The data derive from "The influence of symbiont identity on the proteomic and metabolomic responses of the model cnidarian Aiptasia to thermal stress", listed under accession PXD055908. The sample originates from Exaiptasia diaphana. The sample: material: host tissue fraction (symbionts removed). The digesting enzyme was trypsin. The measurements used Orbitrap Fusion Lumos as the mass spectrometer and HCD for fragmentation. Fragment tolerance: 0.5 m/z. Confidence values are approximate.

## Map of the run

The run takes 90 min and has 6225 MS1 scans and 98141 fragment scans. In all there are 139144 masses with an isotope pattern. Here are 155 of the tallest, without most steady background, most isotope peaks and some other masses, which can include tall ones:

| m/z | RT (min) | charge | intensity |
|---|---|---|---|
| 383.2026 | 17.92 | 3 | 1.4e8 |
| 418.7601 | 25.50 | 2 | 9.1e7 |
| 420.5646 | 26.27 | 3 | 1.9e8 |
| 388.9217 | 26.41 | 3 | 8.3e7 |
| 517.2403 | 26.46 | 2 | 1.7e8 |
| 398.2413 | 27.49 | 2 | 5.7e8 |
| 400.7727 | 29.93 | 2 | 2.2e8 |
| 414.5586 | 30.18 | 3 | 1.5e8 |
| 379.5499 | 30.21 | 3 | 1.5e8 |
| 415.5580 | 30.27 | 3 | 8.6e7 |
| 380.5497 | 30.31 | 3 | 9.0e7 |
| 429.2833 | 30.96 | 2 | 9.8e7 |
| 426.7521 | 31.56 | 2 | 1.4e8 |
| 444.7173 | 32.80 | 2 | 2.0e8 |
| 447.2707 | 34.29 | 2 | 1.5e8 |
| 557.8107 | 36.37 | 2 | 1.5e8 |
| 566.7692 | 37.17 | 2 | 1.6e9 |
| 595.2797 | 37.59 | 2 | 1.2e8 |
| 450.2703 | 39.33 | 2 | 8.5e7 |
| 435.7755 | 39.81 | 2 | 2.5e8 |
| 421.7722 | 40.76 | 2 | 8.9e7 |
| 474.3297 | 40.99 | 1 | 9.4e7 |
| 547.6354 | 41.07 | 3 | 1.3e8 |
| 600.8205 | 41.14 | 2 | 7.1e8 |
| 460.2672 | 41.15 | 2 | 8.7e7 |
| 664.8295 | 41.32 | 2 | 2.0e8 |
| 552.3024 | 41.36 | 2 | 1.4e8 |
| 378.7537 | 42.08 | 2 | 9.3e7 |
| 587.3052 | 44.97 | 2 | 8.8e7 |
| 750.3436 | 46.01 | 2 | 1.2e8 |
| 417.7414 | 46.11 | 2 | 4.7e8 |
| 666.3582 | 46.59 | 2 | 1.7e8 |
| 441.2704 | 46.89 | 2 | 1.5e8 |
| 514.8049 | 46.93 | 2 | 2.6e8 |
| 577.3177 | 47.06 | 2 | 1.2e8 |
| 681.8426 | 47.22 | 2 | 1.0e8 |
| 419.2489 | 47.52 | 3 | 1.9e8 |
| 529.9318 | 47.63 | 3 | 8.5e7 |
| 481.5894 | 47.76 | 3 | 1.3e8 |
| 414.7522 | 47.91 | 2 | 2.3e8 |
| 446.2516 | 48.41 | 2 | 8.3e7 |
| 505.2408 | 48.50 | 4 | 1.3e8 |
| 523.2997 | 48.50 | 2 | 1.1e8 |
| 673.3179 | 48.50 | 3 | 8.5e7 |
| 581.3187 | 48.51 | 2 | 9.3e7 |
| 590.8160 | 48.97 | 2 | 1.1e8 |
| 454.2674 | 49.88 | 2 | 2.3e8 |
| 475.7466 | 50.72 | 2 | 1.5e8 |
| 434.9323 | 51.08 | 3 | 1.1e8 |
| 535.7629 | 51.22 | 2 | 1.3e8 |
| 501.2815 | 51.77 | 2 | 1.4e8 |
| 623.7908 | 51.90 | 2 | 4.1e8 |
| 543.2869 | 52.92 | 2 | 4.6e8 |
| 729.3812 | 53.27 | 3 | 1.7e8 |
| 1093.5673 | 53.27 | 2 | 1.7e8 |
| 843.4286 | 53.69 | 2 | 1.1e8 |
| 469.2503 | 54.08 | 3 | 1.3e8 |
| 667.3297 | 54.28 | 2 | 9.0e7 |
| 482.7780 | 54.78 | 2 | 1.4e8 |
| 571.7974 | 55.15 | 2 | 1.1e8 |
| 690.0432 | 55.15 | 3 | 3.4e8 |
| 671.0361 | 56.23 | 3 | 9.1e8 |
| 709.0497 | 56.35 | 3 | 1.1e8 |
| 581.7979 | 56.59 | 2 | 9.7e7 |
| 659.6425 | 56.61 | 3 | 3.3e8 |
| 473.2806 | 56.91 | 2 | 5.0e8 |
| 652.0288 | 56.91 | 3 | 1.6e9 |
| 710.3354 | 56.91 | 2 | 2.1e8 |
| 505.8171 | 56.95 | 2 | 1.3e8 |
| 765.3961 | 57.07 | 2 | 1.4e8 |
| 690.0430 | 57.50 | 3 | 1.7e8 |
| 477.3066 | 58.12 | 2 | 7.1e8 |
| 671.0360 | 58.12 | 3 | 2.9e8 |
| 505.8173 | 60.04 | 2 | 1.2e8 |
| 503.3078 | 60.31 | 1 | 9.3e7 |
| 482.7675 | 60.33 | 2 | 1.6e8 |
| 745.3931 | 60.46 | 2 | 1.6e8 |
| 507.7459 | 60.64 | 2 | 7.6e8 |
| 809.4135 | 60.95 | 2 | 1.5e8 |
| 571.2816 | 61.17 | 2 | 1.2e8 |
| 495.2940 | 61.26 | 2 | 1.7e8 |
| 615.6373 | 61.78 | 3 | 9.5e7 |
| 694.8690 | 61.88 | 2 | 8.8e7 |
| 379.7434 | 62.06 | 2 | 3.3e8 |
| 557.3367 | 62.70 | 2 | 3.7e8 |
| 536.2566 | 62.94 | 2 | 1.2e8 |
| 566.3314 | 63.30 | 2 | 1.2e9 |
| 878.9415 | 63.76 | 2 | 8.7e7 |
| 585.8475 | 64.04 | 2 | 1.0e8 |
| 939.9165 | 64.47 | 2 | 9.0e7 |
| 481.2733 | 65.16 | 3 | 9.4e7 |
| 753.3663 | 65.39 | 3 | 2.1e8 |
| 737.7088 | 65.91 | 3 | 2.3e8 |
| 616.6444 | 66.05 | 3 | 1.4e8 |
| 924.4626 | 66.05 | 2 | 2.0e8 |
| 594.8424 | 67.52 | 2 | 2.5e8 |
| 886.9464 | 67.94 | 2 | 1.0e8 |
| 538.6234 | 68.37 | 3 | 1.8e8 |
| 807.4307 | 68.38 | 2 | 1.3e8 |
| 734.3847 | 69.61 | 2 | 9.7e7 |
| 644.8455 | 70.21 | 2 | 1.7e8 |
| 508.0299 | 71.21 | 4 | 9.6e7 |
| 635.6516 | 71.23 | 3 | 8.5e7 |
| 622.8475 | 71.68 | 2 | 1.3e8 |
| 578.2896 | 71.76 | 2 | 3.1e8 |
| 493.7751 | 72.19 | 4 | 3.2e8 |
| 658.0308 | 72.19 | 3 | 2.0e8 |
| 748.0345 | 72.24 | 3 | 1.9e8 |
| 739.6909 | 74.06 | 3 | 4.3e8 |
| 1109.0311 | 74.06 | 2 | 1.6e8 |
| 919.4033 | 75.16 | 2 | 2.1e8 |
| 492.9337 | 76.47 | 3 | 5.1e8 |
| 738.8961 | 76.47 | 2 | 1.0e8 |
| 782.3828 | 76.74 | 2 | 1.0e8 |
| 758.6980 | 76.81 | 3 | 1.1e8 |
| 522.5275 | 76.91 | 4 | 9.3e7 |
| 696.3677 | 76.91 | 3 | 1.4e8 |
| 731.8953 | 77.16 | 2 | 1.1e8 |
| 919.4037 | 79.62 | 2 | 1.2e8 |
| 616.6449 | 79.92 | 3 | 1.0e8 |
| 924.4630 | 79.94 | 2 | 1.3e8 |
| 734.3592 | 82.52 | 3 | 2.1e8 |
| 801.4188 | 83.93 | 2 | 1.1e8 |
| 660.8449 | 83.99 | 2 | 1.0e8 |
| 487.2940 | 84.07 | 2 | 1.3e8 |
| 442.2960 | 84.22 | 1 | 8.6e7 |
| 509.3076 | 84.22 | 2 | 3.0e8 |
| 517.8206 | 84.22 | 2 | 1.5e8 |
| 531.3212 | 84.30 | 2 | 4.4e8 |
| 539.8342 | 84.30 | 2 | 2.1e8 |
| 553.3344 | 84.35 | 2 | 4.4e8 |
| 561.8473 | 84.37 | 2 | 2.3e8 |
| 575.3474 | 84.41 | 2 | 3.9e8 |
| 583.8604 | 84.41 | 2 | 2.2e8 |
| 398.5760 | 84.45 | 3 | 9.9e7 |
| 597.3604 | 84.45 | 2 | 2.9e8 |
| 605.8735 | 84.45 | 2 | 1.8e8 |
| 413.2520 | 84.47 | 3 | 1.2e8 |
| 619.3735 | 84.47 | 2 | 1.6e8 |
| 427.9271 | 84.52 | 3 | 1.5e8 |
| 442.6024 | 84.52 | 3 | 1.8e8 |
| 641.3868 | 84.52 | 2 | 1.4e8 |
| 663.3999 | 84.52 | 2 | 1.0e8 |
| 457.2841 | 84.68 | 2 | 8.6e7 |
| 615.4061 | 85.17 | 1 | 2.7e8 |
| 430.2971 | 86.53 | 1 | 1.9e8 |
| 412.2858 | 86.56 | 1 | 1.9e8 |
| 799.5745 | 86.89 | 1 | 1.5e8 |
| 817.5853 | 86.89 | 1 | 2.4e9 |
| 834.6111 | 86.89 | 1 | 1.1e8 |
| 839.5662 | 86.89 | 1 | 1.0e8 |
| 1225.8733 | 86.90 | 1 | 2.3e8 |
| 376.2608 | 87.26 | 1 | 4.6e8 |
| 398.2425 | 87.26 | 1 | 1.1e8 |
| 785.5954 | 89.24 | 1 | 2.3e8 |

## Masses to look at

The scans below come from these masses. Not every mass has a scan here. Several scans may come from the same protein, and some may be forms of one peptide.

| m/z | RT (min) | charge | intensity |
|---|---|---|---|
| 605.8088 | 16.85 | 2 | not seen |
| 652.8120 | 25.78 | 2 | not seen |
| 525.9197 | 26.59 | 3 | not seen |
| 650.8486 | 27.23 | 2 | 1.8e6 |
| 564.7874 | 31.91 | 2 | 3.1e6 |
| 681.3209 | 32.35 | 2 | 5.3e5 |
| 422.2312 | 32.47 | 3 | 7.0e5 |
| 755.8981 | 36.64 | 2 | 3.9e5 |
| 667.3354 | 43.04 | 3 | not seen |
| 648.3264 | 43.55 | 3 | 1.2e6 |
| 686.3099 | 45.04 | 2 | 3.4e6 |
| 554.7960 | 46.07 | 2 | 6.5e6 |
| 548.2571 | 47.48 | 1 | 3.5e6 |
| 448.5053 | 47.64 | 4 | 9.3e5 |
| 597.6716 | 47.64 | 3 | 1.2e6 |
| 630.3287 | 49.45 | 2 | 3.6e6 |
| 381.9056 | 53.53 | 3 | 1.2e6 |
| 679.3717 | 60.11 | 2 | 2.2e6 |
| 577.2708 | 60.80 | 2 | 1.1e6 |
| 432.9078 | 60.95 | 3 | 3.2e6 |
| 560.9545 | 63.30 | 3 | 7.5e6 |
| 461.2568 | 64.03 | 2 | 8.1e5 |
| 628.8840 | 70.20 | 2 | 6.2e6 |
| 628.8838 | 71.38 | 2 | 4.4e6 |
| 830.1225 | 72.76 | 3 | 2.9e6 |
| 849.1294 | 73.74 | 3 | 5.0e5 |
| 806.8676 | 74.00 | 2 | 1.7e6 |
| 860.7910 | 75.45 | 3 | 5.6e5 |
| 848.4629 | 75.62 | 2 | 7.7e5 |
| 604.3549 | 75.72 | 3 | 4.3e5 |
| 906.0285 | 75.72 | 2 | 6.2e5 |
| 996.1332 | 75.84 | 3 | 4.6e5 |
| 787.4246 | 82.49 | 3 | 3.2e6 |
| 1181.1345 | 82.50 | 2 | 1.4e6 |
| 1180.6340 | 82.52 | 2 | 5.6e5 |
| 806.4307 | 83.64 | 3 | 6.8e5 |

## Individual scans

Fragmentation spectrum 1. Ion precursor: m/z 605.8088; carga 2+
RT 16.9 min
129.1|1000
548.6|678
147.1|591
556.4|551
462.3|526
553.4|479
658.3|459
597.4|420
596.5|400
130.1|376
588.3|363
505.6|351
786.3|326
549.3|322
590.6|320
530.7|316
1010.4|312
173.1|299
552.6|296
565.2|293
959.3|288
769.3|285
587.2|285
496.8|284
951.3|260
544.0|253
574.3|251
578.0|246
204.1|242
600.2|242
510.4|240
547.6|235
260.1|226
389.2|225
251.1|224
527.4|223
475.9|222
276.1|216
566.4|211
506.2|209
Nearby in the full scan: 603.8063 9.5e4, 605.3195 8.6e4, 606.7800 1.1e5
Rank 1: VTSHQGPDELK
Probability correct: 99%
Other possibilities: none
Source protein: Malate dehydrogenase (A0A913X2K8)
Peak assignments:
- 129.1: y1-H2O+
- 147.1: y1+
- 556.4: y10++
- 462.3: y8++
- 553.4: b5+
- 658.3: y6+
- 596.5: parent-H2O++
- 505.6: y9++
- 786.3: y7+
- 1010.4: y9+
- 173.1: a2+
- 769.3: y7-NH3+
- 496.8: y9-H2O++
- 951.3: b9+
- 260.1: y2+ or a3+
- 389.2: y3+

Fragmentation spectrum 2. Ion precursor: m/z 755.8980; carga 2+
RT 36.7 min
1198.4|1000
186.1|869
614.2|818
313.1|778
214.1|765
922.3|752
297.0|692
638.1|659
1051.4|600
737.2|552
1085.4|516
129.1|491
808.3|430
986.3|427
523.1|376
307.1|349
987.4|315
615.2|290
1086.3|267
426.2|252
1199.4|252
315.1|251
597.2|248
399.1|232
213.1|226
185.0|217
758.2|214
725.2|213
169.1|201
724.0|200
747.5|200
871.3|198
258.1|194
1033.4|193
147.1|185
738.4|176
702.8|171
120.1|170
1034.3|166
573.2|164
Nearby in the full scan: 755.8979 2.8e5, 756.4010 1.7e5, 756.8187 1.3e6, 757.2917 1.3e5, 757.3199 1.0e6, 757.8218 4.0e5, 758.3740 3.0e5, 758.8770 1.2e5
Rank 1: NVVIVDEQPQNQK
Probability correct: 99%
Other possibilities: none
Source protein: Ras-related protein Rab-21 (A0A913XE40)
Peak assignments:
- 1198.4: y10+
- 186.1: a2+
- 614.2: y5+
- 313.1: b3+
- 214.1: b2+
- 1085.4: y9+
- 129.1: y1-H2O+
- 986.3: y8+
- 987.4: y8+ isotope
- 615.2: y5+ isotope
- 1086.3: y9+ isotope
- 426.2: b4+
- 1199.4: y10+ isotope
- 597.2: y5-NH3+
- 725.2: y6-NH3+
- 871.3: y7+
- 258.1: y2-NH3+
- 147.1: y1+

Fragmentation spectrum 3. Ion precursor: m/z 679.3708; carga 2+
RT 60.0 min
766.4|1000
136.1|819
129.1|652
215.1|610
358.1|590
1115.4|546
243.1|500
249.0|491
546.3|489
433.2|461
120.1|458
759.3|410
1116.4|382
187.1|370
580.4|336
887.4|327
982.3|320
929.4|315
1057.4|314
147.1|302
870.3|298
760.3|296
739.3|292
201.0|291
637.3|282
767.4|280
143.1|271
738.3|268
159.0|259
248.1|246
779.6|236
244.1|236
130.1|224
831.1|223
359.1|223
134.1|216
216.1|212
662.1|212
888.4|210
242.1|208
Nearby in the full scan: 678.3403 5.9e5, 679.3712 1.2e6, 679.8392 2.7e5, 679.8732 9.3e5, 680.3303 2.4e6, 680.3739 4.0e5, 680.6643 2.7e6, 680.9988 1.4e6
Rank 1: IEDLQNVLGQTK
Probability correct: 99%
Other possibilities: none
Source protein: V-type proton ATPase subunit a (A0A913XJT6)
Peak assignments:
- 129.1: y1-H2O+
- 215.1: a2+
- 358.1: b3+
- 1115.4: y10+
- 243.1: b2+
- 546.3: y5+
- 433.2: y4+
- 759.3: y7+
- 1116.4: y10+ isotope
- 887.4: y8+
- 982.3: b9+
- 147.1: y1+
- 870.3: y8-NH3+
- 248.1: y2+
- 888.4: y8+ isotope

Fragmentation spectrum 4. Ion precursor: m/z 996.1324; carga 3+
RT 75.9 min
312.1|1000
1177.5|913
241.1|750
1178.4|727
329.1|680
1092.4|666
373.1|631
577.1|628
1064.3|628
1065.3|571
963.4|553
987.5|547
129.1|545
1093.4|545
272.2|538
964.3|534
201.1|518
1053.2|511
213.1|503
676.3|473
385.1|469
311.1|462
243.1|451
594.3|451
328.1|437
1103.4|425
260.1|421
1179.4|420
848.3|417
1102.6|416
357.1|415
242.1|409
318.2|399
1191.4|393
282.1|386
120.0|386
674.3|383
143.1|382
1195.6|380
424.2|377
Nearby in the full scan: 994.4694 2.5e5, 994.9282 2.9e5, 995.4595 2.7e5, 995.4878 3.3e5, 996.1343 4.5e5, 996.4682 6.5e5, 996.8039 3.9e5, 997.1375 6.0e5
Rank 1: LTHIEPDEELPDC(+57.02)VFVEDTAVC(+57.02)VGNK
Probability correct: 90%
Other possibilities: none
Source protein: Dimethylargininase (A0A913WUF8)
Peak assignments:
- 1177.5: b10+
- 1178.4: b10+ isotope
- 1092.4: y10+
- 577.1: y5+
- 1064.3: b9+
- 963.4: y9+
- 1093.4: y10+ isotope
- 676.3: y6+
- 594.3: b5+
- 848.3: y8+
- 318.2: y3+
- 1191.4: y11+
- 120.0: imm. F

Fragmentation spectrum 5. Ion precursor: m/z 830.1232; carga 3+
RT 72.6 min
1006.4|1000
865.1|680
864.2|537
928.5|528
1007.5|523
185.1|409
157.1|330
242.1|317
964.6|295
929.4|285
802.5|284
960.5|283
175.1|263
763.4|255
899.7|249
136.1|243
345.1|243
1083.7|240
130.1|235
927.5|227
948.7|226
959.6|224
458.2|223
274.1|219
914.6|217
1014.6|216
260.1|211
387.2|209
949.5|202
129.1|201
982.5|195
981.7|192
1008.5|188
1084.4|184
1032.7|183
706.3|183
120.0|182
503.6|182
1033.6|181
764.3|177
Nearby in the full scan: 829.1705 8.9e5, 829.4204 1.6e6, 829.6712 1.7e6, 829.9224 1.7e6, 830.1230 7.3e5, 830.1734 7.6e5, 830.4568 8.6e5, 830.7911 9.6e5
Rank 1: AIIC(+57.02)IISNPVNSTVPIASEAYKK
Probability correct: 90%
Other possibilities: none
Source protein: Malate dehydrogenase (A0A913X2K8)
Peak assignments:
- 1006.4: y9+
- 1007.5: y9+ isotope
- 185.1: b2+
- 157.1: a2+
- 964.6: b9-H2O+
- 802.5: y15++
- 136.1: imm. Y
- 130.1: y1-NH3+
- 959.6: y18++
- 458.2: b4+
- 129.1: y1-H2O+
- 982.5: b9+
- 981.7: b19-H2O++

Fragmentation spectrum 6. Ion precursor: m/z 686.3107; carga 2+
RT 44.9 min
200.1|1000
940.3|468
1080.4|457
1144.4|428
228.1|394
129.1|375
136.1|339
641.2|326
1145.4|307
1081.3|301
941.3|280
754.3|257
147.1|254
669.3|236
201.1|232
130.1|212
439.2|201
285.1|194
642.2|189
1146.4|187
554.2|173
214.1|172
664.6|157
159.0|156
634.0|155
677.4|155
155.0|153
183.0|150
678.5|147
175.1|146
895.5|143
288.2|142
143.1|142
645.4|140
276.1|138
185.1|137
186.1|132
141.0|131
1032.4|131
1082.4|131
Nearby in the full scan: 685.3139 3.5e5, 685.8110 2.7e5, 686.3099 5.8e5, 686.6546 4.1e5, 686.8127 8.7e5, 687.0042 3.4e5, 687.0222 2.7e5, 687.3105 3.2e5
Rank 1: NLGM(+15.99)GELSDYEK
Probability correct: 99%
Other possibilities: none
Source protein: Malate dehydrogenase (A0A913X2K8)
Peak assignments:
- 200.1: a2+
- 940.3: y8+
- 1144.4: y10+
- 228.1: b2+
- 129.1: y1-H2O+
- 136.1: imm. Y
- 641.2: y5+
- 1145.4: y10+ isotope
- 941.3: y8+ isotope
- 754.3: y6+
- 147.1: y1+
- 439.2: y3+
- 285.1: b3+
- 554.2: y4+
- 677.4: parent-H2O++
- 276.1: y2+

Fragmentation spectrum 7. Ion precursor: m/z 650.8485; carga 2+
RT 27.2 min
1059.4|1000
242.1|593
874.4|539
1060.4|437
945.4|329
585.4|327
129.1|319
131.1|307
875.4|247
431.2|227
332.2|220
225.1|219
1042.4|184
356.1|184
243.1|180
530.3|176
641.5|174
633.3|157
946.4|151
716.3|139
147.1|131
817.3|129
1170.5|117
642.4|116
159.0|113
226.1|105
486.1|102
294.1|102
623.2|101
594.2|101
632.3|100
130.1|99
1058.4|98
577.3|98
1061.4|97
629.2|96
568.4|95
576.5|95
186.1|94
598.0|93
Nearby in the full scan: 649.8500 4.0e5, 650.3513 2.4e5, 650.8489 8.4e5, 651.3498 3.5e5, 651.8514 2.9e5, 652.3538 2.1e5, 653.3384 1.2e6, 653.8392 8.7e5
Rank 1: IQNAGTE(+57.02)VVNAK
Probability correct: 75%
Other possibilities: anything else (confidence 25%)
Source protein: Malate dehydrogenase (A0A913X2K8), if the peptide is right
Peak assignments:
- 1059.4: y10+
- 242.1: b2+
- 874.4: y8+
- 1060.4: y10+ isotope
- 945.4: y9+
- 585.4: b6+ or y11-H2O++
- 129.1: y1-H2O+
- 875.4: y8+ isotope
- 431.2: y4+
- 332.2: y3+
- 225.1: b2-NH3+
- 1042.4: y10-NH3+
- 356.1: b3+
- 530.3: y5+
- 946.4: y9+ isotope
- 716.3: y6+
- 147.1: y1+
- 817.3: y7+
- 1170.5: y11-NH3+
- 594.2: y11++

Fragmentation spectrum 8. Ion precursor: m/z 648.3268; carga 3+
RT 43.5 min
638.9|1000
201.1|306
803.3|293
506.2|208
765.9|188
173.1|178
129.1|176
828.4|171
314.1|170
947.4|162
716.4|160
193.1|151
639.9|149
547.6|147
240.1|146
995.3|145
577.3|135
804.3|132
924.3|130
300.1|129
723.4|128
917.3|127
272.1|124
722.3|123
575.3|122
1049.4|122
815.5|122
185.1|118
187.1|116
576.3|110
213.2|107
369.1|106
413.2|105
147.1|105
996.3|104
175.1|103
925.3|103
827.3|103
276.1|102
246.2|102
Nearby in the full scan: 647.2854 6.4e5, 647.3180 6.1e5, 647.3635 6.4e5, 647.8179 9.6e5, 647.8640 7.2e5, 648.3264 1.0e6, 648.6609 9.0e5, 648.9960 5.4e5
Rank 1: AEIVVVDNGENPEAPHPR
Probability correct: 99%
Other possibilities: none
Source protein: V-type proton ATPase subunit a (A0A913XJT6)
Peak assignments:
- 201.1: b2+
- 803.3: y7+
- 506.2: y4+
- 765.9: y14++
- 173.1: a2+
- 314.1: b3+
- 716.4: y13++
- 577.3: y5+
- 804.3: y7+ isotope
- 917.3: y8+
- 272.1: y2+
- 815.5: y15++
- 413.2: b4+
- 175.1: y1+
- 827.3: b16-H2O++

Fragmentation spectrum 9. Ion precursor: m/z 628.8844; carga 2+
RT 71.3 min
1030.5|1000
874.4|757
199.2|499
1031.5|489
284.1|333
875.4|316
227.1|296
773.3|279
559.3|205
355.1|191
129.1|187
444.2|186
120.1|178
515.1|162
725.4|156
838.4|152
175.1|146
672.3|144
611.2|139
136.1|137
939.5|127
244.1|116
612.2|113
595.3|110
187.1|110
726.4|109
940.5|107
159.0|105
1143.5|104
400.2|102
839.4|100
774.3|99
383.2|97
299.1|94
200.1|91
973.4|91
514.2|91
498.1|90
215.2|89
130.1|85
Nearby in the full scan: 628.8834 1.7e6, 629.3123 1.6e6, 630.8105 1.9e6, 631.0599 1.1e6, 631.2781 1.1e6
Rank 1: ILGVTTLD(+57.02)IVR
Probability correct: 45%
Other possibilities: anything else (confidence 55%)
Source protein: Malate dehydrogenase (A0A913X2K8), if the peptide is right
Peak assignments:
- 1030.5: y9+
- 874.4: y7+
- 199.2: a2+
- 1031.5: y9+ isotope
- 284.1: b3+
- 875.4: y7+ isotope
- 227.1: b2+
- 773.3: y6+
- 559.3: y4+
- 355.1: a4+
- 175.1: y1+
- 672.3: y5+
- 1143.5: y10+
- 774.3: y6+ isotope
- 383.2: b4+
- 973.4: y8+

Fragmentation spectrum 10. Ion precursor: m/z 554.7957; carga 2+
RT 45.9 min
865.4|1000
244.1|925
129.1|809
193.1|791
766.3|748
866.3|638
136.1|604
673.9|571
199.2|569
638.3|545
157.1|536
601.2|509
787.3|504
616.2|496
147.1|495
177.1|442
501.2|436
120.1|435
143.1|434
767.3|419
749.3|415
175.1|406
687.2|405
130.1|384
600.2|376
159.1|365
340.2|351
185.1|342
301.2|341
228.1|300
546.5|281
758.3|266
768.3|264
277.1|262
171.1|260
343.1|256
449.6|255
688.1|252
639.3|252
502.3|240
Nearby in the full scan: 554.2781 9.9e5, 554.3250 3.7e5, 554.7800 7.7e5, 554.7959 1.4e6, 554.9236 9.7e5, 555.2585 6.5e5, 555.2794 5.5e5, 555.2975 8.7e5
Rank 1: SGVVQC(+57.02)AFIK
Probability correct: 90%
Other possibilities: none
Source protein: Malate dehydrogenase (A0A913X2K8)
Peak assignments:
- 865.4: y7+
- 244.1: b3+
- 766.3: y6+
- 866.3: y7+ isotope
- 638.3: y5+
- 147.1: y1+
- 120.1: imm. F
- 767.3: y6+ isotope
- 546.5: parent-NH3++
- 343.1: b4+
- 639.3: y5+ isotope

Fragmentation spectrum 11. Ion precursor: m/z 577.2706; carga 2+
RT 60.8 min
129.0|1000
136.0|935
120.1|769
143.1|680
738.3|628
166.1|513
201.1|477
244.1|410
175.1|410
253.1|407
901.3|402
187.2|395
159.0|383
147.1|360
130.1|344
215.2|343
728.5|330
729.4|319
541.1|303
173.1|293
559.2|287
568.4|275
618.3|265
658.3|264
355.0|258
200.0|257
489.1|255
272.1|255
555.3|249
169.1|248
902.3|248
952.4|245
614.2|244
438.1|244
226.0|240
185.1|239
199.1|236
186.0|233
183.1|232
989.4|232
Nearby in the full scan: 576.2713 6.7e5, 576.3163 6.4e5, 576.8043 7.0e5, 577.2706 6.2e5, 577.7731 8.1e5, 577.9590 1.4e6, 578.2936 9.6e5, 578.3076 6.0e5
Rank 1: KPNPDWYSF
Probability correct: 70%
Other possibilities: anything else (confidence 30%)
Source protein: Glutathione S-transferase (A0A913WVW1), if the peptide is right
Peak assignments:
- 136.0: imm. Y
- 120.1: imm. F
- 738.3: b6+
- 166.1: y1+
- 253.1: y2+
- 901.3: b7+
- 159.0: imm. W
- 568.4: parent-H2O++
- 902.3: b7+ isotope
- 226.0: b2+

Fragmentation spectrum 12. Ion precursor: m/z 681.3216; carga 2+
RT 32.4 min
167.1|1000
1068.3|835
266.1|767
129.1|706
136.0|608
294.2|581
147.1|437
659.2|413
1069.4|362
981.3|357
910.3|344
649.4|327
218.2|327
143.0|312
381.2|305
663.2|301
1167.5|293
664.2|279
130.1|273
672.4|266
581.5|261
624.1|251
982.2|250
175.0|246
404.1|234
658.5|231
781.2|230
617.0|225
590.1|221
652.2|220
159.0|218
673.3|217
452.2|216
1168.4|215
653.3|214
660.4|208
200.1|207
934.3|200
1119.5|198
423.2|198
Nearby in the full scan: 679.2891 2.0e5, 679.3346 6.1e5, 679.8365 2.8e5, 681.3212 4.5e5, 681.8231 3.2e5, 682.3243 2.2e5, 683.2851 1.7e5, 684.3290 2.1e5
Rank 1: H(+57.02)VEASEAEAYAK
Probability correct: 75%
Other possibilities: (+57.02)-HVEASEAEAYAK (confidence 15%)
Source protein: Ras-related protein Rab-21 (A0A913XE40)
Peak assignments (first sequence):
- 167.1: a1+
- 1068.3: y10+
- 266.1: a2+
- 129.1: y1-H2O+
- 136.0: imm. Y
- 294.2: b2+
- 147.1: y1+
- 1069.4: y10+ isotope
- 981.3: b9+
- 910.3: b8+
- 218.2: y2+
- 381.2: y3+
- 1167.5: y11+
- 672.4: parent-H2O++
- 581.5: y5+ or b5+
- 982.2: b9+ isotope
- 781.2: y7+ or b7+
- 652.2: y6+
- 452.2: y4+
- 1168.4: y11+ isotope
- 200.1: y2-H2O+
- 423.2: b3+

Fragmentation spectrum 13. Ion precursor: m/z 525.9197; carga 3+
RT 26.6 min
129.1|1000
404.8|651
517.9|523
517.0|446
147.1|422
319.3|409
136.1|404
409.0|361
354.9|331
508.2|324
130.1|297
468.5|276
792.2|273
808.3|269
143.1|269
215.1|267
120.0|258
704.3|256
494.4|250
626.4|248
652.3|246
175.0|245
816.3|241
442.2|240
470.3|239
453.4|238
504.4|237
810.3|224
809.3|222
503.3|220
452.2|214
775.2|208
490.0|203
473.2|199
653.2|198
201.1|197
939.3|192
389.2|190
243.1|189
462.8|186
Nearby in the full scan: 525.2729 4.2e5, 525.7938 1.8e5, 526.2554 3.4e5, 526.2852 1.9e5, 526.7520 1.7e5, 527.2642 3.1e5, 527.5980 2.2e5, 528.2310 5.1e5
Rank 1: DRHVEASEAEAYAK
Probability correct: 99%
Other possibilities: none
Source protein: Ras-related protein Rab-21 (A0A913XE40)
Peak assignments:
- 129.1: y1-H2O+
- 147.1: y1+
- 319.3: b5++
- 136.1: imm. Y
- 409.0: b3+
- 354.9: b6++
- 508.2: b4+
- 652.3: y6+
- 470.3: y9++
- 452.2: y4+
- 201.1: y2-NH3+
- 939.3: y9+
- 389.2: b7-H2O++
- 462.8: b8++

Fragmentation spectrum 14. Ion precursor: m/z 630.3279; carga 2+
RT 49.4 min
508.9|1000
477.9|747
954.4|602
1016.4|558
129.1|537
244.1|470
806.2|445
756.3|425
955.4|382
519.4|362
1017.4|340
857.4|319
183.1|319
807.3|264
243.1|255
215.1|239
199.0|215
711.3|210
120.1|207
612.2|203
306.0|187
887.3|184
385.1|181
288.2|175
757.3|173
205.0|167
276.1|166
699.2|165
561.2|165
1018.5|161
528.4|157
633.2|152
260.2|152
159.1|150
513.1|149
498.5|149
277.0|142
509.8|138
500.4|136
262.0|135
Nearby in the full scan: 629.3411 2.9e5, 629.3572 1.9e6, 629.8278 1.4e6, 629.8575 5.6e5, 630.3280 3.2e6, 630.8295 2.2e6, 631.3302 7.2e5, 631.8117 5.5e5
Rank 1: FGTPTGPVC(+57.02)VPK
Probability correct: 99%
Other possibilities: none
Source protein: Amine oxidase (A0A913XUI7)
Peak assignments:
- 477.9: y9++
- 954.4: y9+
- 1016.4: b10+
- 129.1: y1-H2O+
- 244.1: y2+
- 756.3: y7+
- 955.4: y9+ isotope
- 1017.4: b10+ isotope
- 857.4: y8+
- 306.0: b3+
- 385.1: b4-H2O+
- 288.2: b3-H2O+
- 757.3: b8+
- 205.0: b2+
- 699.2: y6+
- 561.2: b6+
- 528.4: y10++

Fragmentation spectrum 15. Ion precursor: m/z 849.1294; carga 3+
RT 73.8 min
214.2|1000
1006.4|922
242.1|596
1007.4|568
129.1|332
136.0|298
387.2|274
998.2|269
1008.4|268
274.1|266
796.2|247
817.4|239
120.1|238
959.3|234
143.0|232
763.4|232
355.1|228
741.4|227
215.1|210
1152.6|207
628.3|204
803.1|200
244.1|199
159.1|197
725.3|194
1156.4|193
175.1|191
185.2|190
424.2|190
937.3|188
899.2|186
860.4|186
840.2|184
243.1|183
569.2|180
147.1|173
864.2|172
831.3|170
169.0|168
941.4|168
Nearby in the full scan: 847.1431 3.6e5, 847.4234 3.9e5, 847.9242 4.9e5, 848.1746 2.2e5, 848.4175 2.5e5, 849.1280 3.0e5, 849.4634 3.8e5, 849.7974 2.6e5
Rank 1: (+57.02)-AIIC(+57.02)IISNPVNSTVPIASEAYKK
Probability correct: 35%
Other possibilities: anything else (confidence 65%)
Source protein: Malate dehydrogenase (A0A913X2K8), if the peptide is right
Peak assignments:
- 214.2: a2+
- 1006.4: y9+
- 242.1: b2+
- 1007.4: y9+ isotope
- 129.1: b1+ or y1-H2O+
- 136.0: imm. Y
- 796.2: y7+
- 959.3: y18++
- 355.1: b3+
- 741.4: b6+
- 1152.6: y21++
- 628.3: b5+
- 725.3: y6+
- 147.1: y1+

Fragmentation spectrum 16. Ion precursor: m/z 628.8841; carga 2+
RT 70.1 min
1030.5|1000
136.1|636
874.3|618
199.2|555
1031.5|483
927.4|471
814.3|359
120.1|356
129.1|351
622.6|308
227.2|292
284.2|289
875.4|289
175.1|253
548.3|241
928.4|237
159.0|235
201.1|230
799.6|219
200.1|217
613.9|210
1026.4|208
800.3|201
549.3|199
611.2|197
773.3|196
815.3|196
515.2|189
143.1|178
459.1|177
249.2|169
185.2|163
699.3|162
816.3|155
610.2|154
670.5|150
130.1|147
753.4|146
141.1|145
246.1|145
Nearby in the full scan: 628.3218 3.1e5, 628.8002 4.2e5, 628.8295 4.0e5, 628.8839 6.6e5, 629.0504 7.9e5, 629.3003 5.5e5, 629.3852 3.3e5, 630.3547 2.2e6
Rank 1: ILGVTTLD(+57.02)IVR
Probability correct: 70%
Other possibilities: anything else (confidence 30%)
Source protein: Malate dehydrogenase (A0A913X2K8), if the peptide is right
Peak assignments:
- 1030.5: y9+
- 874.3: y7+
- 199.2: a2+
- 1031.5: y9+ isotope
- 227.2: b2+
- 284.2: b3+
- 875.4: y7+ isotope
- 175.1: y1+
- 773.3: y6+
- 670.5: a7+

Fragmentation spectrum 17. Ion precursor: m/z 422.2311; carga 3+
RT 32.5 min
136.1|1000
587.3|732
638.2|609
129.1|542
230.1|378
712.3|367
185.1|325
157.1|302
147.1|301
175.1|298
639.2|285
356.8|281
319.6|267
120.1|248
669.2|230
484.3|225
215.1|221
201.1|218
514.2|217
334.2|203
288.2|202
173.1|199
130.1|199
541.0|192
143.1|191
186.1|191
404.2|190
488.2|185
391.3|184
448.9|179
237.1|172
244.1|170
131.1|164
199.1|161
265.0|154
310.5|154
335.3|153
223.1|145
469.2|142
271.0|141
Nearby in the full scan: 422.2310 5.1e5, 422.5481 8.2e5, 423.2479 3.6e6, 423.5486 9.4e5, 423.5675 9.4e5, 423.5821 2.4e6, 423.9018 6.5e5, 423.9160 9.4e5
Rank 1: ALIANLGH(+57.02)ENR
Probability correct: 50%
Other possibilities: ALIANLGHE(+57.02)NR (confidence 20%); anything else (confidence 30%)
Source protein: Dimethylargininase (A0A913WUF8), if the peptide is right
Peak assignments (first sequence):
- 185.1: b2+
- 157.1: a2+ or y1-H2O+
- 175.1: y1+
- 669.2: y5+
- 484.3: y8++
- 541.0: y9++
- 448.9: y7++

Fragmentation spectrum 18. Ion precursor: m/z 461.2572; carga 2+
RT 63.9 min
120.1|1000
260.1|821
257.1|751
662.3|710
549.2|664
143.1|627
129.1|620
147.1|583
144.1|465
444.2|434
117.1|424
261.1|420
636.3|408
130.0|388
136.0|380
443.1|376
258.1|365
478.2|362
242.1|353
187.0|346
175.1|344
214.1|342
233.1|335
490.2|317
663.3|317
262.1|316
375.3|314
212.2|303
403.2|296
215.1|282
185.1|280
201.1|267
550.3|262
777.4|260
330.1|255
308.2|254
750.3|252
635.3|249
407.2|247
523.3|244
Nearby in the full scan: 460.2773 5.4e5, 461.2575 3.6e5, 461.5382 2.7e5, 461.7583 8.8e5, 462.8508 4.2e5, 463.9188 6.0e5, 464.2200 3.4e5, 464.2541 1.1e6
Rank 1: (+57.02)-SDLAAFLK
Probability correct: 65%
Other possibilities: SD(+57.02)LAAFLK (confidence 10%); anything else (confidence 25%)
Source protein: Trehalase (A0A913WVV9), if the peptide is right
Peak assignments (first sequence):
- 120.1: imm. F
- 260.1: b2+ or y2+
- 662.3: y6+ or b6+
- 549.2: y5+
- 147.1: y1+
- 444.2: b4+
- 117.1: a1+
- 478.2: y4+
- 242.1: b2-H2O+ or y2-H2O+
- 550.3: y5+ isotope
- 777.4: y7+
- 407.2: y3+

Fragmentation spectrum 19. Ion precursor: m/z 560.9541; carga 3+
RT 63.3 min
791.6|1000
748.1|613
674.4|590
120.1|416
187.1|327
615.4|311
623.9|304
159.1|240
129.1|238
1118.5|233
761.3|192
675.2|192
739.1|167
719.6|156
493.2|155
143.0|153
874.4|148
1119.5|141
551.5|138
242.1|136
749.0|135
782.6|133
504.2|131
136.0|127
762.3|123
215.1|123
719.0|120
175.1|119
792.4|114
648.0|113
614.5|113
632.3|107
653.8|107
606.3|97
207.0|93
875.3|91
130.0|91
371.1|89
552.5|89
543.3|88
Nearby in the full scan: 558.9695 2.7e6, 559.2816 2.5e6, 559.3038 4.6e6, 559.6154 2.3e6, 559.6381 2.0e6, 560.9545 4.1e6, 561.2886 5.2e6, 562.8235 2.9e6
Rank 1: VSFTQDEIEKLTDR
Probability correct: 99%
Other possibilities: none
Source protein: Malate dehydrogenase (A0A913X2K8)
Peak assignments:
- 791.6: y13++
- 748.1: y12++
- 674.4: y11++
- 120.1: imm. F
- 187.1: b2+
- 623.9: y10++
- 159.1: a2+
- 1118.5: y9+
- 761.3: y6+
- 874.4: y7+
- 1119.5: y9+ isotope
- 504.2: y4+
- 762.3: y6+ isotope
- 175.1: y1+
- 632.3: y5+
- 875.3: y7+ isotope

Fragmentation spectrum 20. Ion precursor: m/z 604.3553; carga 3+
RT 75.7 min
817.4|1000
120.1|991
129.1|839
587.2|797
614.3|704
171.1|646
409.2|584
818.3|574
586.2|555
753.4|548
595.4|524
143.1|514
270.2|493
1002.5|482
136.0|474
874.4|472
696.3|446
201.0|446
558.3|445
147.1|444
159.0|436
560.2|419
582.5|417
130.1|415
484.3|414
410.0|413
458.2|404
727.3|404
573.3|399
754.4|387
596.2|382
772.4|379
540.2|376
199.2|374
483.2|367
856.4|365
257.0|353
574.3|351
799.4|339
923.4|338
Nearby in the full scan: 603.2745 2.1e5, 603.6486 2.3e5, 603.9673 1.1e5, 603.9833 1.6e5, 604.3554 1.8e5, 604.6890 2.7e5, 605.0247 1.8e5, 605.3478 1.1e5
Rank 1: VAVLGAAGGIGQPM(+15.99)SLLLK
Probability correct: 99%
Other possibilities: none
Source protein: Malate dehydrogenase (A0A913X2K8)
Peak assignments:
- 817.4: y7+
- 129.1: y1-H2O+
- 587.2: y11++
- 171.1: b2+
- 818.3: y7+ isotope
- 143.1: a2+
- 270.2: b3+
- 1002.5: y9+
- 696.3: b9+
- 558.3: y10++
- 147.1: y1+
- 573.3: y5+
- 856.4: y18++

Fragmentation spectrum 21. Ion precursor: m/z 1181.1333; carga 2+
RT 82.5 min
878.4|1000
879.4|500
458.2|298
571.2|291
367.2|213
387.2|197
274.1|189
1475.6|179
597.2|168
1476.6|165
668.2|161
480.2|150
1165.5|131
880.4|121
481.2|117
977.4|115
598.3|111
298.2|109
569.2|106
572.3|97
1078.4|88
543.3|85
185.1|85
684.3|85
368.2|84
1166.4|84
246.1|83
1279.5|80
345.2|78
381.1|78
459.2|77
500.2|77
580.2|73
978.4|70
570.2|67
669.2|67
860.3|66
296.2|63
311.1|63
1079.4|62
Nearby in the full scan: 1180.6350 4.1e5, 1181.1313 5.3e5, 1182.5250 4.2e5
Rank 1: AIIC(+57.02)IISNPVNSTVPIASEAYK via the M+1 peak
Probability correct: 99%
Other possibilities: none
Source protein: Malate dehydrogenase (A0A913X2K8)
Peak assignments:
- 878.4: y8+
- 879.4: y8+ isotope
- 458.2: b4+
- 571.2: b5+
- 1475.6: y14+
- 597.2: y5+
- 1476.6: y14+ isotope
- 668.2: y6+
- 1165.5: y11+
- 977.4: y9+
- 298.2: b3+
- 572.3: b5+ isotope
- 1078.4: y10+
- 543.3: a5+
- 185.1: b2+
- 684.3: b6+
- 1166.4: y11+ isotope
- 1279.5: y12+
- 381.1: y3+
- 459.2: b4+ isotope
- 580.2: y5-NH3+
- 978.4: y9+ isotope
- 669.2: y6+ isotope
- 860.3: y8-H2O+
- 1079.4: y10+ isotope

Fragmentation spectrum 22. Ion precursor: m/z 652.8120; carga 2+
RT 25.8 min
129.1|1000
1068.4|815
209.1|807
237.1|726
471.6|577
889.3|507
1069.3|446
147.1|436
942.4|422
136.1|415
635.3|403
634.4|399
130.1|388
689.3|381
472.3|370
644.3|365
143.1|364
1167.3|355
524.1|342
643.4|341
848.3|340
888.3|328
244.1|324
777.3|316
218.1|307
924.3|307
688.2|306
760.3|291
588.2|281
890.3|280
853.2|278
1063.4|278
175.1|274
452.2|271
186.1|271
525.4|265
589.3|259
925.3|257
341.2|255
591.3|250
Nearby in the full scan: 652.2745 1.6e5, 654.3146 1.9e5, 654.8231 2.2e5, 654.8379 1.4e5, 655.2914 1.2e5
Compared with scan 13, this peptide measures about 271.13 Da lighter. Shared peaks include that scan's y1+ and y4+. Shifted by that mass: that scan's b4+ to 237.1 (b2+ here).
Rank 1: HVEASEAEAYAK
Probability correct: 99%
Other possibilities: none
Source protein: Ras-related protein Rab-21 (A0A913XE40)
Peak assignments:
- 129.1: y1-H2O+
- 1068.4: y10+
- 209.1: a2+
- 237.1: b2+
- 1069.3: y10+ isotope
- 147.1: y1+
- 136.1: imm. Y
- 1167.3: y11+
- 524.1: b5+
- 643.4: parent-H2O++
- 218.1: y2+
- 924.3: b9+
- 853.2: b8+
- 452.2: y4+

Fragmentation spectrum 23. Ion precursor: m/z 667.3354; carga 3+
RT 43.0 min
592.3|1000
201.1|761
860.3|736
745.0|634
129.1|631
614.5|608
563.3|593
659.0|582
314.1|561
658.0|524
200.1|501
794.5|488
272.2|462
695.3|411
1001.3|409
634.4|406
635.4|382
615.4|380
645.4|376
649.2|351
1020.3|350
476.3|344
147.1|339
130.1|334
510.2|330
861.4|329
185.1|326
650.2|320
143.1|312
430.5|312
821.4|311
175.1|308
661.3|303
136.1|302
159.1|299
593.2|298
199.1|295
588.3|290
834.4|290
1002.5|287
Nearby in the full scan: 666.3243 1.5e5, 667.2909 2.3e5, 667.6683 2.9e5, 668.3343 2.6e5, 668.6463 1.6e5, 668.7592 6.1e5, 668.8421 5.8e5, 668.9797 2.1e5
Against scan 8, this peptide measures about 57.03 Da heavier. Shared peaks include that scan's b2+, b3+, y1+ and y2+. Moved by the same mass, divided by the ion's charge: scan 8's y4+ to 563.3, y5+ to 634.4, y7+ to 860.3, y13++ to 745.0, y14++ to 794.5.
Rank 1: AEIVVVDNGENPEAPH(+57.02)PR
Probability correct: 75%
Other possibilities: anything else (confidence 25%)
Source protein: V-type proton ATPase subunit a (A0A913XJT6), if the peptide is right
Peak assignments:
- 201.1: b2+
- 860.3: y7+
- 745.0: y13++
- 563.3: y4+
- 314.1: b3+
- 794.5: y14++
- 272.2: y2+
- 695.3: y12++
- 634.4: y5+
- 861.4: y7+ isotope
- 175.1: y1+
- 661.3: parent-H2O+++

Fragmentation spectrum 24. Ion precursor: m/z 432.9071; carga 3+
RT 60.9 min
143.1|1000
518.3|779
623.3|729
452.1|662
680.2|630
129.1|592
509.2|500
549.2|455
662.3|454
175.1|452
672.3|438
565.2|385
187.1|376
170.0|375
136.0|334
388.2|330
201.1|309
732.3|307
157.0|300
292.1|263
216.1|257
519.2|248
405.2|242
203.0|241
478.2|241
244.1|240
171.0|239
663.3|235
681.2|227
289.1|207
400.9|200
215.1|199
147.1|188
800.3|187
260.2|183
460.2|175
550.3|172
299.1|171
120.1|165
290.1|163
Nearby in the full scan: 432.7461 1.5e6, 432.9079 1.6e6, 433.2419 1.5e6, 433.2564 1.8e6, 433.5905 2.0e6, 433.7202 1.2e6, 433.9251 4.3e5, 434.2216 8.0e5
Rank 1: (+57.02)-HPLLVDLYNR
Probability correct: 50%
Other possibilities: H(+57.02)PLLVDLYNR (confidence 25%); anything else (confidence 25%)
Source protein: Glutathione S-transferase (A0A913WVW1), if the peptide is right
Peak assignments (first sequence):
- 518.3: b4+
- 452.1: y3+
- 680.2: y5+
- 175.1: y1+
- 565.2: y4+
- 136.0: imm. Y
- 732.3: b6+
- 157.0: y1-H2O+
- 292.1: b2+
- 519.2: b4+ isotope
- 405.2: b3+
- 203.0: b3++
- 681.2: y5+ isotope
- 289.1: y2+

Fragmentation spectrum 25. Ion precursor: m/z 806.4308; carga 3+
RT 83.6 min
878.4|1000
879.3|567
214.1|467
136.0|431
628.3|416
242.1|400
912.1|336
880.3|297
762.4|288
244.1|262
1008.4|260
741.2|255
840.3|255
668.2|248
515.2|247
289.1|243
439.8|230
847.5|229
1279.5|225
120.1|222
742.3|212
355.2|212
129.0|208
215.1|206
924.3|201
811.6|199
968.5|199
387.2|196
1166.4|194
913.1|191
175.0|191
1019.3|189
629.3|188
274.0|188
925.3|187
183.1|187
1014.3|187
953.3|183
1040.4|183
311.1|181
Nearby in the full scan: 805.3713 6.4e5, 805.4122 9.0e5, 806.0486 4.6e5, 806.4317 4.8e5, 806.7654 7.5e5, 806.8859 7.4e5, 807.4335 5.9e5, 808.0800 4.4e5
Rank 1: (+57.02)-AIIC(+57.02)IISNPVNSTVPIASEAYK
Probability correct: 40%
Other possibilities: anything else (confidence 60%)
Source protein: Malate dehydrogenase (A0A913X2K8), if the peptide is right
Peak assignments:
- 878.4: y8+
- 879.3: y8+ isotope
- 214.1: a2+
- 136.0: imm. Y
- 628.3: b5+
- 242.1: b2+
- 741.2: b6+
- 668.2: y6+
- 515.2: b4+
- 439.8: y8++
- 1279.5: y12+
- 355.2: b3+
- 129.0: b1+
- 924.3: b8-H2O+
- 1019.3: b19++
- 629.3: b5+ isotope

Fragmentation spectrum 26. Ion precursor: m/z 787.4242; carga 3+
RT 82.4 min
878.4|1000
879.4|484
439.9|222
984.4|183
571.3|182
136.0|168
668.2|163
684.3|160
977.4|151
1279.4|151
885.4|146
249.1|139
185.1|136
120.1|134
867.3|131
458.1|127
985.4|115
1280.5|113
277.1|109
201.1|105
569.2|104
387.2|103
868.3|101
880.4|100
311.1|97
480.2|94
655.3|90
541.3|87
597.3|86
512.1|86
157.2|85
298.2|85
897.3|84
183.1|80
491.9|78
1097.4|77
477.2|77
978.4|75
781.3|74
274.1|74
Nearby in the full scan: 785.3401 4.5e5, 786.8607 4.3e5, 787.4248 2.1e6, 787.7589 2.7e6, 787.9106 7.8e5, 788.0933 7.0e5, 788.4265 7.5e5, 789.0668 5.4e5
Against scan 5, the neutral mass is about 128.10 Da lighter. Shared peaks include scan 5's b2+ and b4+. Shifted by that mass: that scan's y9+ to 878.4 (y8+ here).
Rank 1: AIIC(+57.02)IISNPVNSTVPIASEAYK
Probability correct: 99%
Other possibilities: none
Source protein: Malate dehydrogenase (A0A913X2K8)
Peak assignments:
- 878.4: y8+
- 879.4: y8+ isotope
- 439.9: y8++
- 571.3: b5+
- 136.0: imm. Y
- 668.2: y6+
- 684.3: b6+
- 977.4: y9+
- 1279.4: y12+
- 885.4: b8+
- 185.1: b2+
- 867.3: b8-H2O+
- 458.1: b4+
- 1280.5: y12+ isotope
- 541.3: b10++
- 597.3: y5+
- 298.2: b3+
- 491.9: b9++
- 978.4: y9+ isotope
- 781.3: y7+

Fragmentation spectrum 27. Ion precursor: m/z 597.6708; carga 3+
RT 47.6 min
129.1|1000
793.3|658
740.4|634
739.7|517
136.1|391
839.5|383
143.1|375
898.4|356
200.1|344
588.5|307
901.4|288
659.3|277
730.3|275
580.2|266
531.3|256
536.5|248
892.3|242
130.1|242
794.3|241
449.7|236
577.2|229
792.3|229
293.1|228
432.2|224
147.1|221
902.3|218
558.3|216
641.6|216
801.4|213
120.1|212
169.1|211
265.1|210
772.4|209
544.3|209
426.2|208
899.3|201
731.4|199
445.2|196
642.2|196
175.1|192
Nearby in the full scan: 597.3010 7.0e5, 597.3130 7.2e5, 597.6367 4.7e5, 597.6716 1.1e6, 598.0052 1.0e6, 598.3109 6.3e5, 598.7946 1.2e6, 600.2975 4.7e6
Rank 1: LAKPVLGGLHDIAQAC(+57.02)K
Probability correct: 90%
Other possibilities: none
Source protein: Protein transport protein Sec31A (A0A913YP74)
Peak assignments:
- 129.1: y1-H2O+
- 739.7: y14++
- 839.5: y16++
- 536.5: y15+++
- 577.2: y5+
- 147.1: y1+
- 642.2: y12++

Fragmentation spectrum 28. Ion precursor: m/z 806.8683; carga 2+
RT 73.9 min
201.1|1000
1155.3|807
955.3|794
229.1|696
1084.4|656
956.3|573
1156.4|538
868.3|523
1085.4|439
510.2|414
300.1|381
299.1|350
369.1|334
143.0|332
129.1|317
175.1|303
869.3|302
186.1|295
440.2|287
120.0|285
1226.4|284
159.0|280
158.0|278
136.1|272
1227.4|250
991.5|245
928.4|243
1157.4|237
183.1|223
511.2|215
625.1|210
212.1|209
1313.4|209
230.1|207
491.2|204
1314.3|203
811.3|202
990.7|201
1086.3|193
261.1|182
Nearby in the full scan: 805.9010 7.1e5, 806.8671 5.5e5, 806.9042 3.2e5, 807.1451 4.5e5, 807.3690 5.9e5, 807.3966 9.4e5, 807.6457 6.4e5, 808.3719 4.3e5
Rank 1: DIASAAESGWDFSTR
Probability correct: 99%
Other possibilities: none
Source protein: Trehalase (A0A913WVV9)
Peak assignments:
- 201.1: a2+
- 1155.3: y10+
- 955.3: y8+
- 229.1: b2+
- 1084.4: y9+
- 956.3: y8+ isotope
- 1156.4: y10+ isotope
- 868.3: y7+
- 1085.4: y9+ isotope
- 510.2: y4+
- 300.1: b3+
- 369.1: b4-H2O+
- 175.1: y1+
- 869.3: y7+ isotope
- 440.2: b5-H2O+
- 120.0: imm. F
- 1226.4: y11+
- 159.0: imm. W
- 158.0: y1-NH3+
- 1227.4: y11+ isotope
- 625.1: y5+
- 1313.4: y12+
- 1314.3: y12+ isotope
- 811.3: y6+

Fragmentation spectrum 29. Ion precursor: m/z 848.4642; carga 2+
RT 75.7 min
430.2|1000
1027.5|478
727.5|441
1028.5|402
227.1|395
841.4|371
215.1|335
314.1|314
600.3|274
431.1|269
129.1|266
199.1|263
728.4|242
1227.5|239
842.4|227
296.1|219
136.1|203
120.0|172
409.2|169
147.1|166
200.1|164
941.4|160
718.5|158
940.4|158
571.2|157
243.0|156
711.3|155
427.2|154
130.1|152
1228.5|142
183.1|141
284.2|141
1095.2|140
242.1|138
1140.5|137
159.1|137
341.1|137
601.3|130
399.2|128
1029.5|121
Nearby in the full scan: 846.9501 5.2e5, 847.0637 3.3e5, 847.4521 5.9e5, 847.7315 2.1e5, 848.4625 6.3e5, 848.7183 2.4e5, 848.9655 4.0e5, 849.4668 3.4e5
Rank 1: EIPESISVLQGLPGEK
Probability correct: 99%
Other possibilities: none
Source protein: Dimethylargininase (A0A913WUF8)
Peak assignments:
- 430.2: y4+
- 1027.5: y10+
- 727.5: y14++
- 841.4: y8+
- 215.1: a2+
- 600.3: y6+
- 431.1: y4+ isotope
- 129.1: y1-H2O+
- 1227.5: y12+
- 842.4: y8+ isotope
- 147.1: y1+
- 718.5: y14-H2O++
- 940.4: y9+
- 571.2: y11++
- 243.0: b2+
- 711.3: y7-NH3+
- 1228.5: y12+ isotope
- 1140.5: y11+
- 601.3: y6+ isotope

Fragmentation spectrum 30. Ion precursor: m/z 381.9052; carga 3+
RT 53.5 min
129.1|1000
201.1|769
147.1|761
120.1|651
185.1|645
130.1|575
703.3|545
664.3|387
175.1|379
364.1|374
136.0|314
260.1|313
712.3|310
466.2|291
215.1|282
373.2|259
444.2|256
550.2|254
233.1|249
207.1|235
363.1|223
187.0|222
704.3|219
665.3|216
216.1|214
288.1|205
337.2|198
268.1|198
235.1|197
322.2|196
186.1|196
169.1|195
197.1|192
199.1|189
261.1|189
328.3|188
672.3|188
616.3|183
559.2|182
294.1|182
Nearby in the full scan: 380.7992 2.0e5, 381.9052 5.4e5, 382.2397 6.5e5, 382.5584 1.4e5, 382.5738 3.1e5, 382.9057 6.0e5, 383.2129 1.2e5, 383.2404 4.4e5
Rank 1: LVDLSKDIIK
Probability correct: 99%
Other possibilities: none
Source protein: Cytochrome P450 (A0A913XL95)
Peak assignments:
- 129.1: y1-H2O+
- 147.1: y1+
- 185.1: a2+
- 703.3: y6+
- 260.1: y2+
- 466.2: y8++
- 373.2: y3+
- 704.3: y6+ isotope
- 328.3: b3+
- 616.3: y5+

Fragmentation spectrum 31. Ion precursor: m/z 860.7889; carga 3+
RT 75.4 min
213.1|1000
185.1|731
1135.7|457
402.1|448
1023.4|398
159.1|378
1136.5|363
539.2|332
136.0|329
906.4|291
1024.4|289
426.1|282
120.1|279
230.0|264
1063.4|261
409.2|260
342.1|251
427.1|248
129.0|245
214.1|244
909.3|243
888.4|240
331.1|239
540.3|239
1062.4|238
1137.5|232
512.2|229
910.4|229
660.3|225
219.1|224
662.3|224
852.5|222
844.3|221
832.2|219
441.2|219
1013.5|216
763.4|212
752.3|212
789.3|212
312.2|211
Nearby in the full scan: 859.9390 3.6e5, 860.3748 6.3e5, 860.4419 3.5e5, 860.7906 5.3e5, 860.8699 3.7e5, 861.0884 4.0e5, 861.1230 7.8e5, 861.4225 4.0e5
Rank 1: LVVPEDVAANC(+57.02)LYLNGTLVHPSAK
Probability correct: 90%
Other possibilities: none
Source protein: Dimethylargininase (A0A913WUF8)
Peak assignments:
- 213.1: b2+
- 185.1: a2+
- 402.1: y4+
- 1023.4: y10+
- 539.2: y5+
- 136.0: imm. Y
- 1024.4: y10+ isotope
- 409.2: b4+
- 129.0: y1-H2O+
- 909.3: y9+
- 512.2: y10++
- 852.5: y8+
- 844.3: y15++
- 752.3: b7+
- 312.2: b3+

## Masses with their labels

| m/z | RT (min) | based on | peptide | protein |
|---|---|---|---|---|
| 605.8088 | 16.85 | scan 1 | VTSHQGPDELK | Malate dehydrogenase (A0A913X2K8) |
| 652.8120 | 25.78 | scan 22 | HVEASEAEAYAK | Ras-related protein Rab-21 (A0A913XE40) |
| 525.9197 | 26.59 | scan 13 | DRHVEASEAEAYAK | Ras-related protein Rab-21 (A0A913XE40) |
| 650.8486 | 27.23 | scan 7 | IQNAGTE(+57.02)VVNAK (uncertain) | Malate dehydrogenase (A0A913X2K8), if the peptide is right |
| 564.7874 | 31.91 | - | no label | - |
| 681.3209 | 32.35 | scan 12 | H(+57.02)VEASEAEAYAK (site uncertain) | Ras-related protein Rab-21 (A0A913XE40) |
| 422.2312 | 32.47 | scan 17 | ALIANLGH(+57.02)ENR (uncertain) | Dimethylargininase (A0A913WUF8), if the peptide is right |
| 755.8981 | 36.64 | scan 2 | NVVIVDEQPQNQK | Ras-related protein Rab-21 (A0A913XE40) |
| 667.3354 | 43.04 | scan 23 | AEIVVVDNGENPEAPH(+57.02)PR (uncertain) | V-type proton ATPase subunit a (A0A913XJT6), if the peptide is right |
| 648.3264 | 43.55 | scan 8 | AEIVVVDNGENPEAPHPR | V-type proton ATPase subunit a (A0A913XJT6) |
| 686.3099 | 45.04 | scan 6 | NLGM(+15.99)GELSDYEK | Malate dehydrogenase (A0A913X2K8) |
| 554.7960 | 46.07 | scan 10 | SGVVQC(+57.02)AFIK | Malate dehydrogenase (A0A913X2K8) |
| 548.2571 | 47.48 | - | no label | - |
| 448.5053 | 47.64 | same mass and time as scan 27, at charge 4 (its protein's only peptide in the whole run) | LAKPVLGGLHDIAQAC(+57.02)K | Protein transport protein Sec31A (A0A913YP74) (rests on one peptide) |
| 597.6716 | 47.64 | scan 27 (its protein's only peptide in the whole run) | LAKPVLGGLHDIAQAC(+57.02)K | Protein transport protein Sec31A (A0A913YP74) (rests on one peptide) |
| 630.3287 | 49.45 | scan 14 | FGTPTGPVC(+57.02)VPK | Amine oxidase (A0A913XUI7) |
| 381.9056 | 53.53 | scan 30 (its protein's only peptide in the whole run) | LVDLSKDIIK | Cytochrome P450 (A0A913XL95) (rests on one peptide) |
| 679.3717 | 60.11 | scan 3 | IEDLQNVLGQTK | V-type proton ATPase subunit a (A0A913XJT6) |
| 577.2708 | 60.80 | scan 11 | KPNPDWYSF (uncertain) | Glutathione S-transferase (A0A913WVW1), if the peptide is right |
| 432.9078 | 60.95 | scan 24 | (+57.02)-HPLLVDLYNR (only a guess) | Glutathione S-transferase (A0A913WVW1), if the peptide is right |
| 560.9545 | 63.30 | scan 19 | VSFTQDEIEKLTDR | Malate dehydrogenase (A0A913X2K8) |
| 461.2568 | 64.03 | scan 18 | (+57.02)-SDLAAFLK (uncertain) | Trehalase (A0A913WVV9), if the peptide is right |
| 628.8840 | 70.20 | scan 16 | ILGVTTLD(+57.02)IVR (uncertain) | Malate dehydrogenase (A0A913X2K8), if the peptide is right |
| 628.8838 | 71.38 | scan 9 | ILGVTTLD(+57.02)IVR (only a guess) | Malate dehydrogenase (A0A913X2K8), if the peptide is right |
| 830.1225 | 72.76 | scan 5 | AIIC(+57.02)IISNPVNSTVPIASEAYKK | Malate dehydrogenase (A0A913X2K8) |
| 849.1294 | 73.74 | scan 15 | (+57.02)-AIIC(+57.02)IISNPVNSTVPIASEAYKK (only a guess) | Malate dehydrogenase (A0A913X2K8), if the peptide is right |
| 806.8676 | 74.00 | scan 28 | DIASAAESGWDFSTR | Trehalase (A0A913WVV9) |
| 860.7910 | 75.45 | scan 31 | LVVPEDVAANC(+57.02)LYLNGTLVHPSAK | Dimethylargininase (A0A913WUF8) |
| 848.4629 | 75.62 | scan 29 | EIPESISVLQGLPGEK | Dimethylargininase (A0A913WUF8) |
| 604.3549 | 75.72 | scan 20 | VAVLGAAGGIGQPM(+15.99)SLLLK | Malate dehydrogenase (A0A913X2K8) |
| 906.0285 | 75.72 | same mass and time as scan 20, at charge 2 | VAVLGAAGGIGQPM(+15.99)SLLLK | Malate dehydrogenase (A0A913X2K8) |
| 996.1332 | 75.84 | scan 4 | LTHIEPDEELPDC(+57.02)VFVEDTAVC(+57.02)VGNK | Dimethylargininase (A0A913WUF8) |
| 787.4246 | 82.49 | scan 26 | AIIC(+57.02)IISNPVNSTVPIASEAYK | Malate dehydrogenase (A0A913X2K8) |
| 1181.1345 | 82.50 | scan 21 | AIIC(+57.02)IISNPVNSTVPIASEAYK via the M+1 peak | Malate dehydrogenase (A0A913X2K8) |
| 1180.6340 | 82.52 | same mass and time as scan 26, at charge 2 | AIIC(+57.02)IISNPVNSTVPIASEAYK | Malate dehydrogenase (A0A913X2K8) |
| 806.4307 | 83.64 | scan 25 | (+57.02)-AIIC(+57.02)IISNPVNSTVPIASEAYK (only a guess) | Malate dehydrogenase (A0A913X2K8), if the peptide is right |

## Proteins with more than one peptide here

- Scans 1, 5, 6, 10, 19, 20, 21 and 26: 7 peptides of Malate dehydrogenase (A0A913X2K8). These scans cover residues 32-50, 82-92, 140-162, 221-234, 275-284 and 307-318 of its 341 residues. Scans 7, 9, 15, 16 and 25 may belong here too.
- Scans 2, 12, 13 and 22: 3 peptides of Ras-related protein Rab-21 (A0A913XE40). These scans cover residues 129-142 and 197-209 of its 214 residues.
- Scans 3 and 8: 2 peptides of V-type proton ATPase subunit a (A0A913XJT6). These scans cover residues 75-92 and 273-284 of its 454 residues. Scan 23 may belong here too.
- Scans 4, 29 and 31: 3 peptides of Dimethylargininase (A0A913WUF8). These scans cover residues 56-81 and 205-244 of its 267 residues. Scan 17 may belong here too.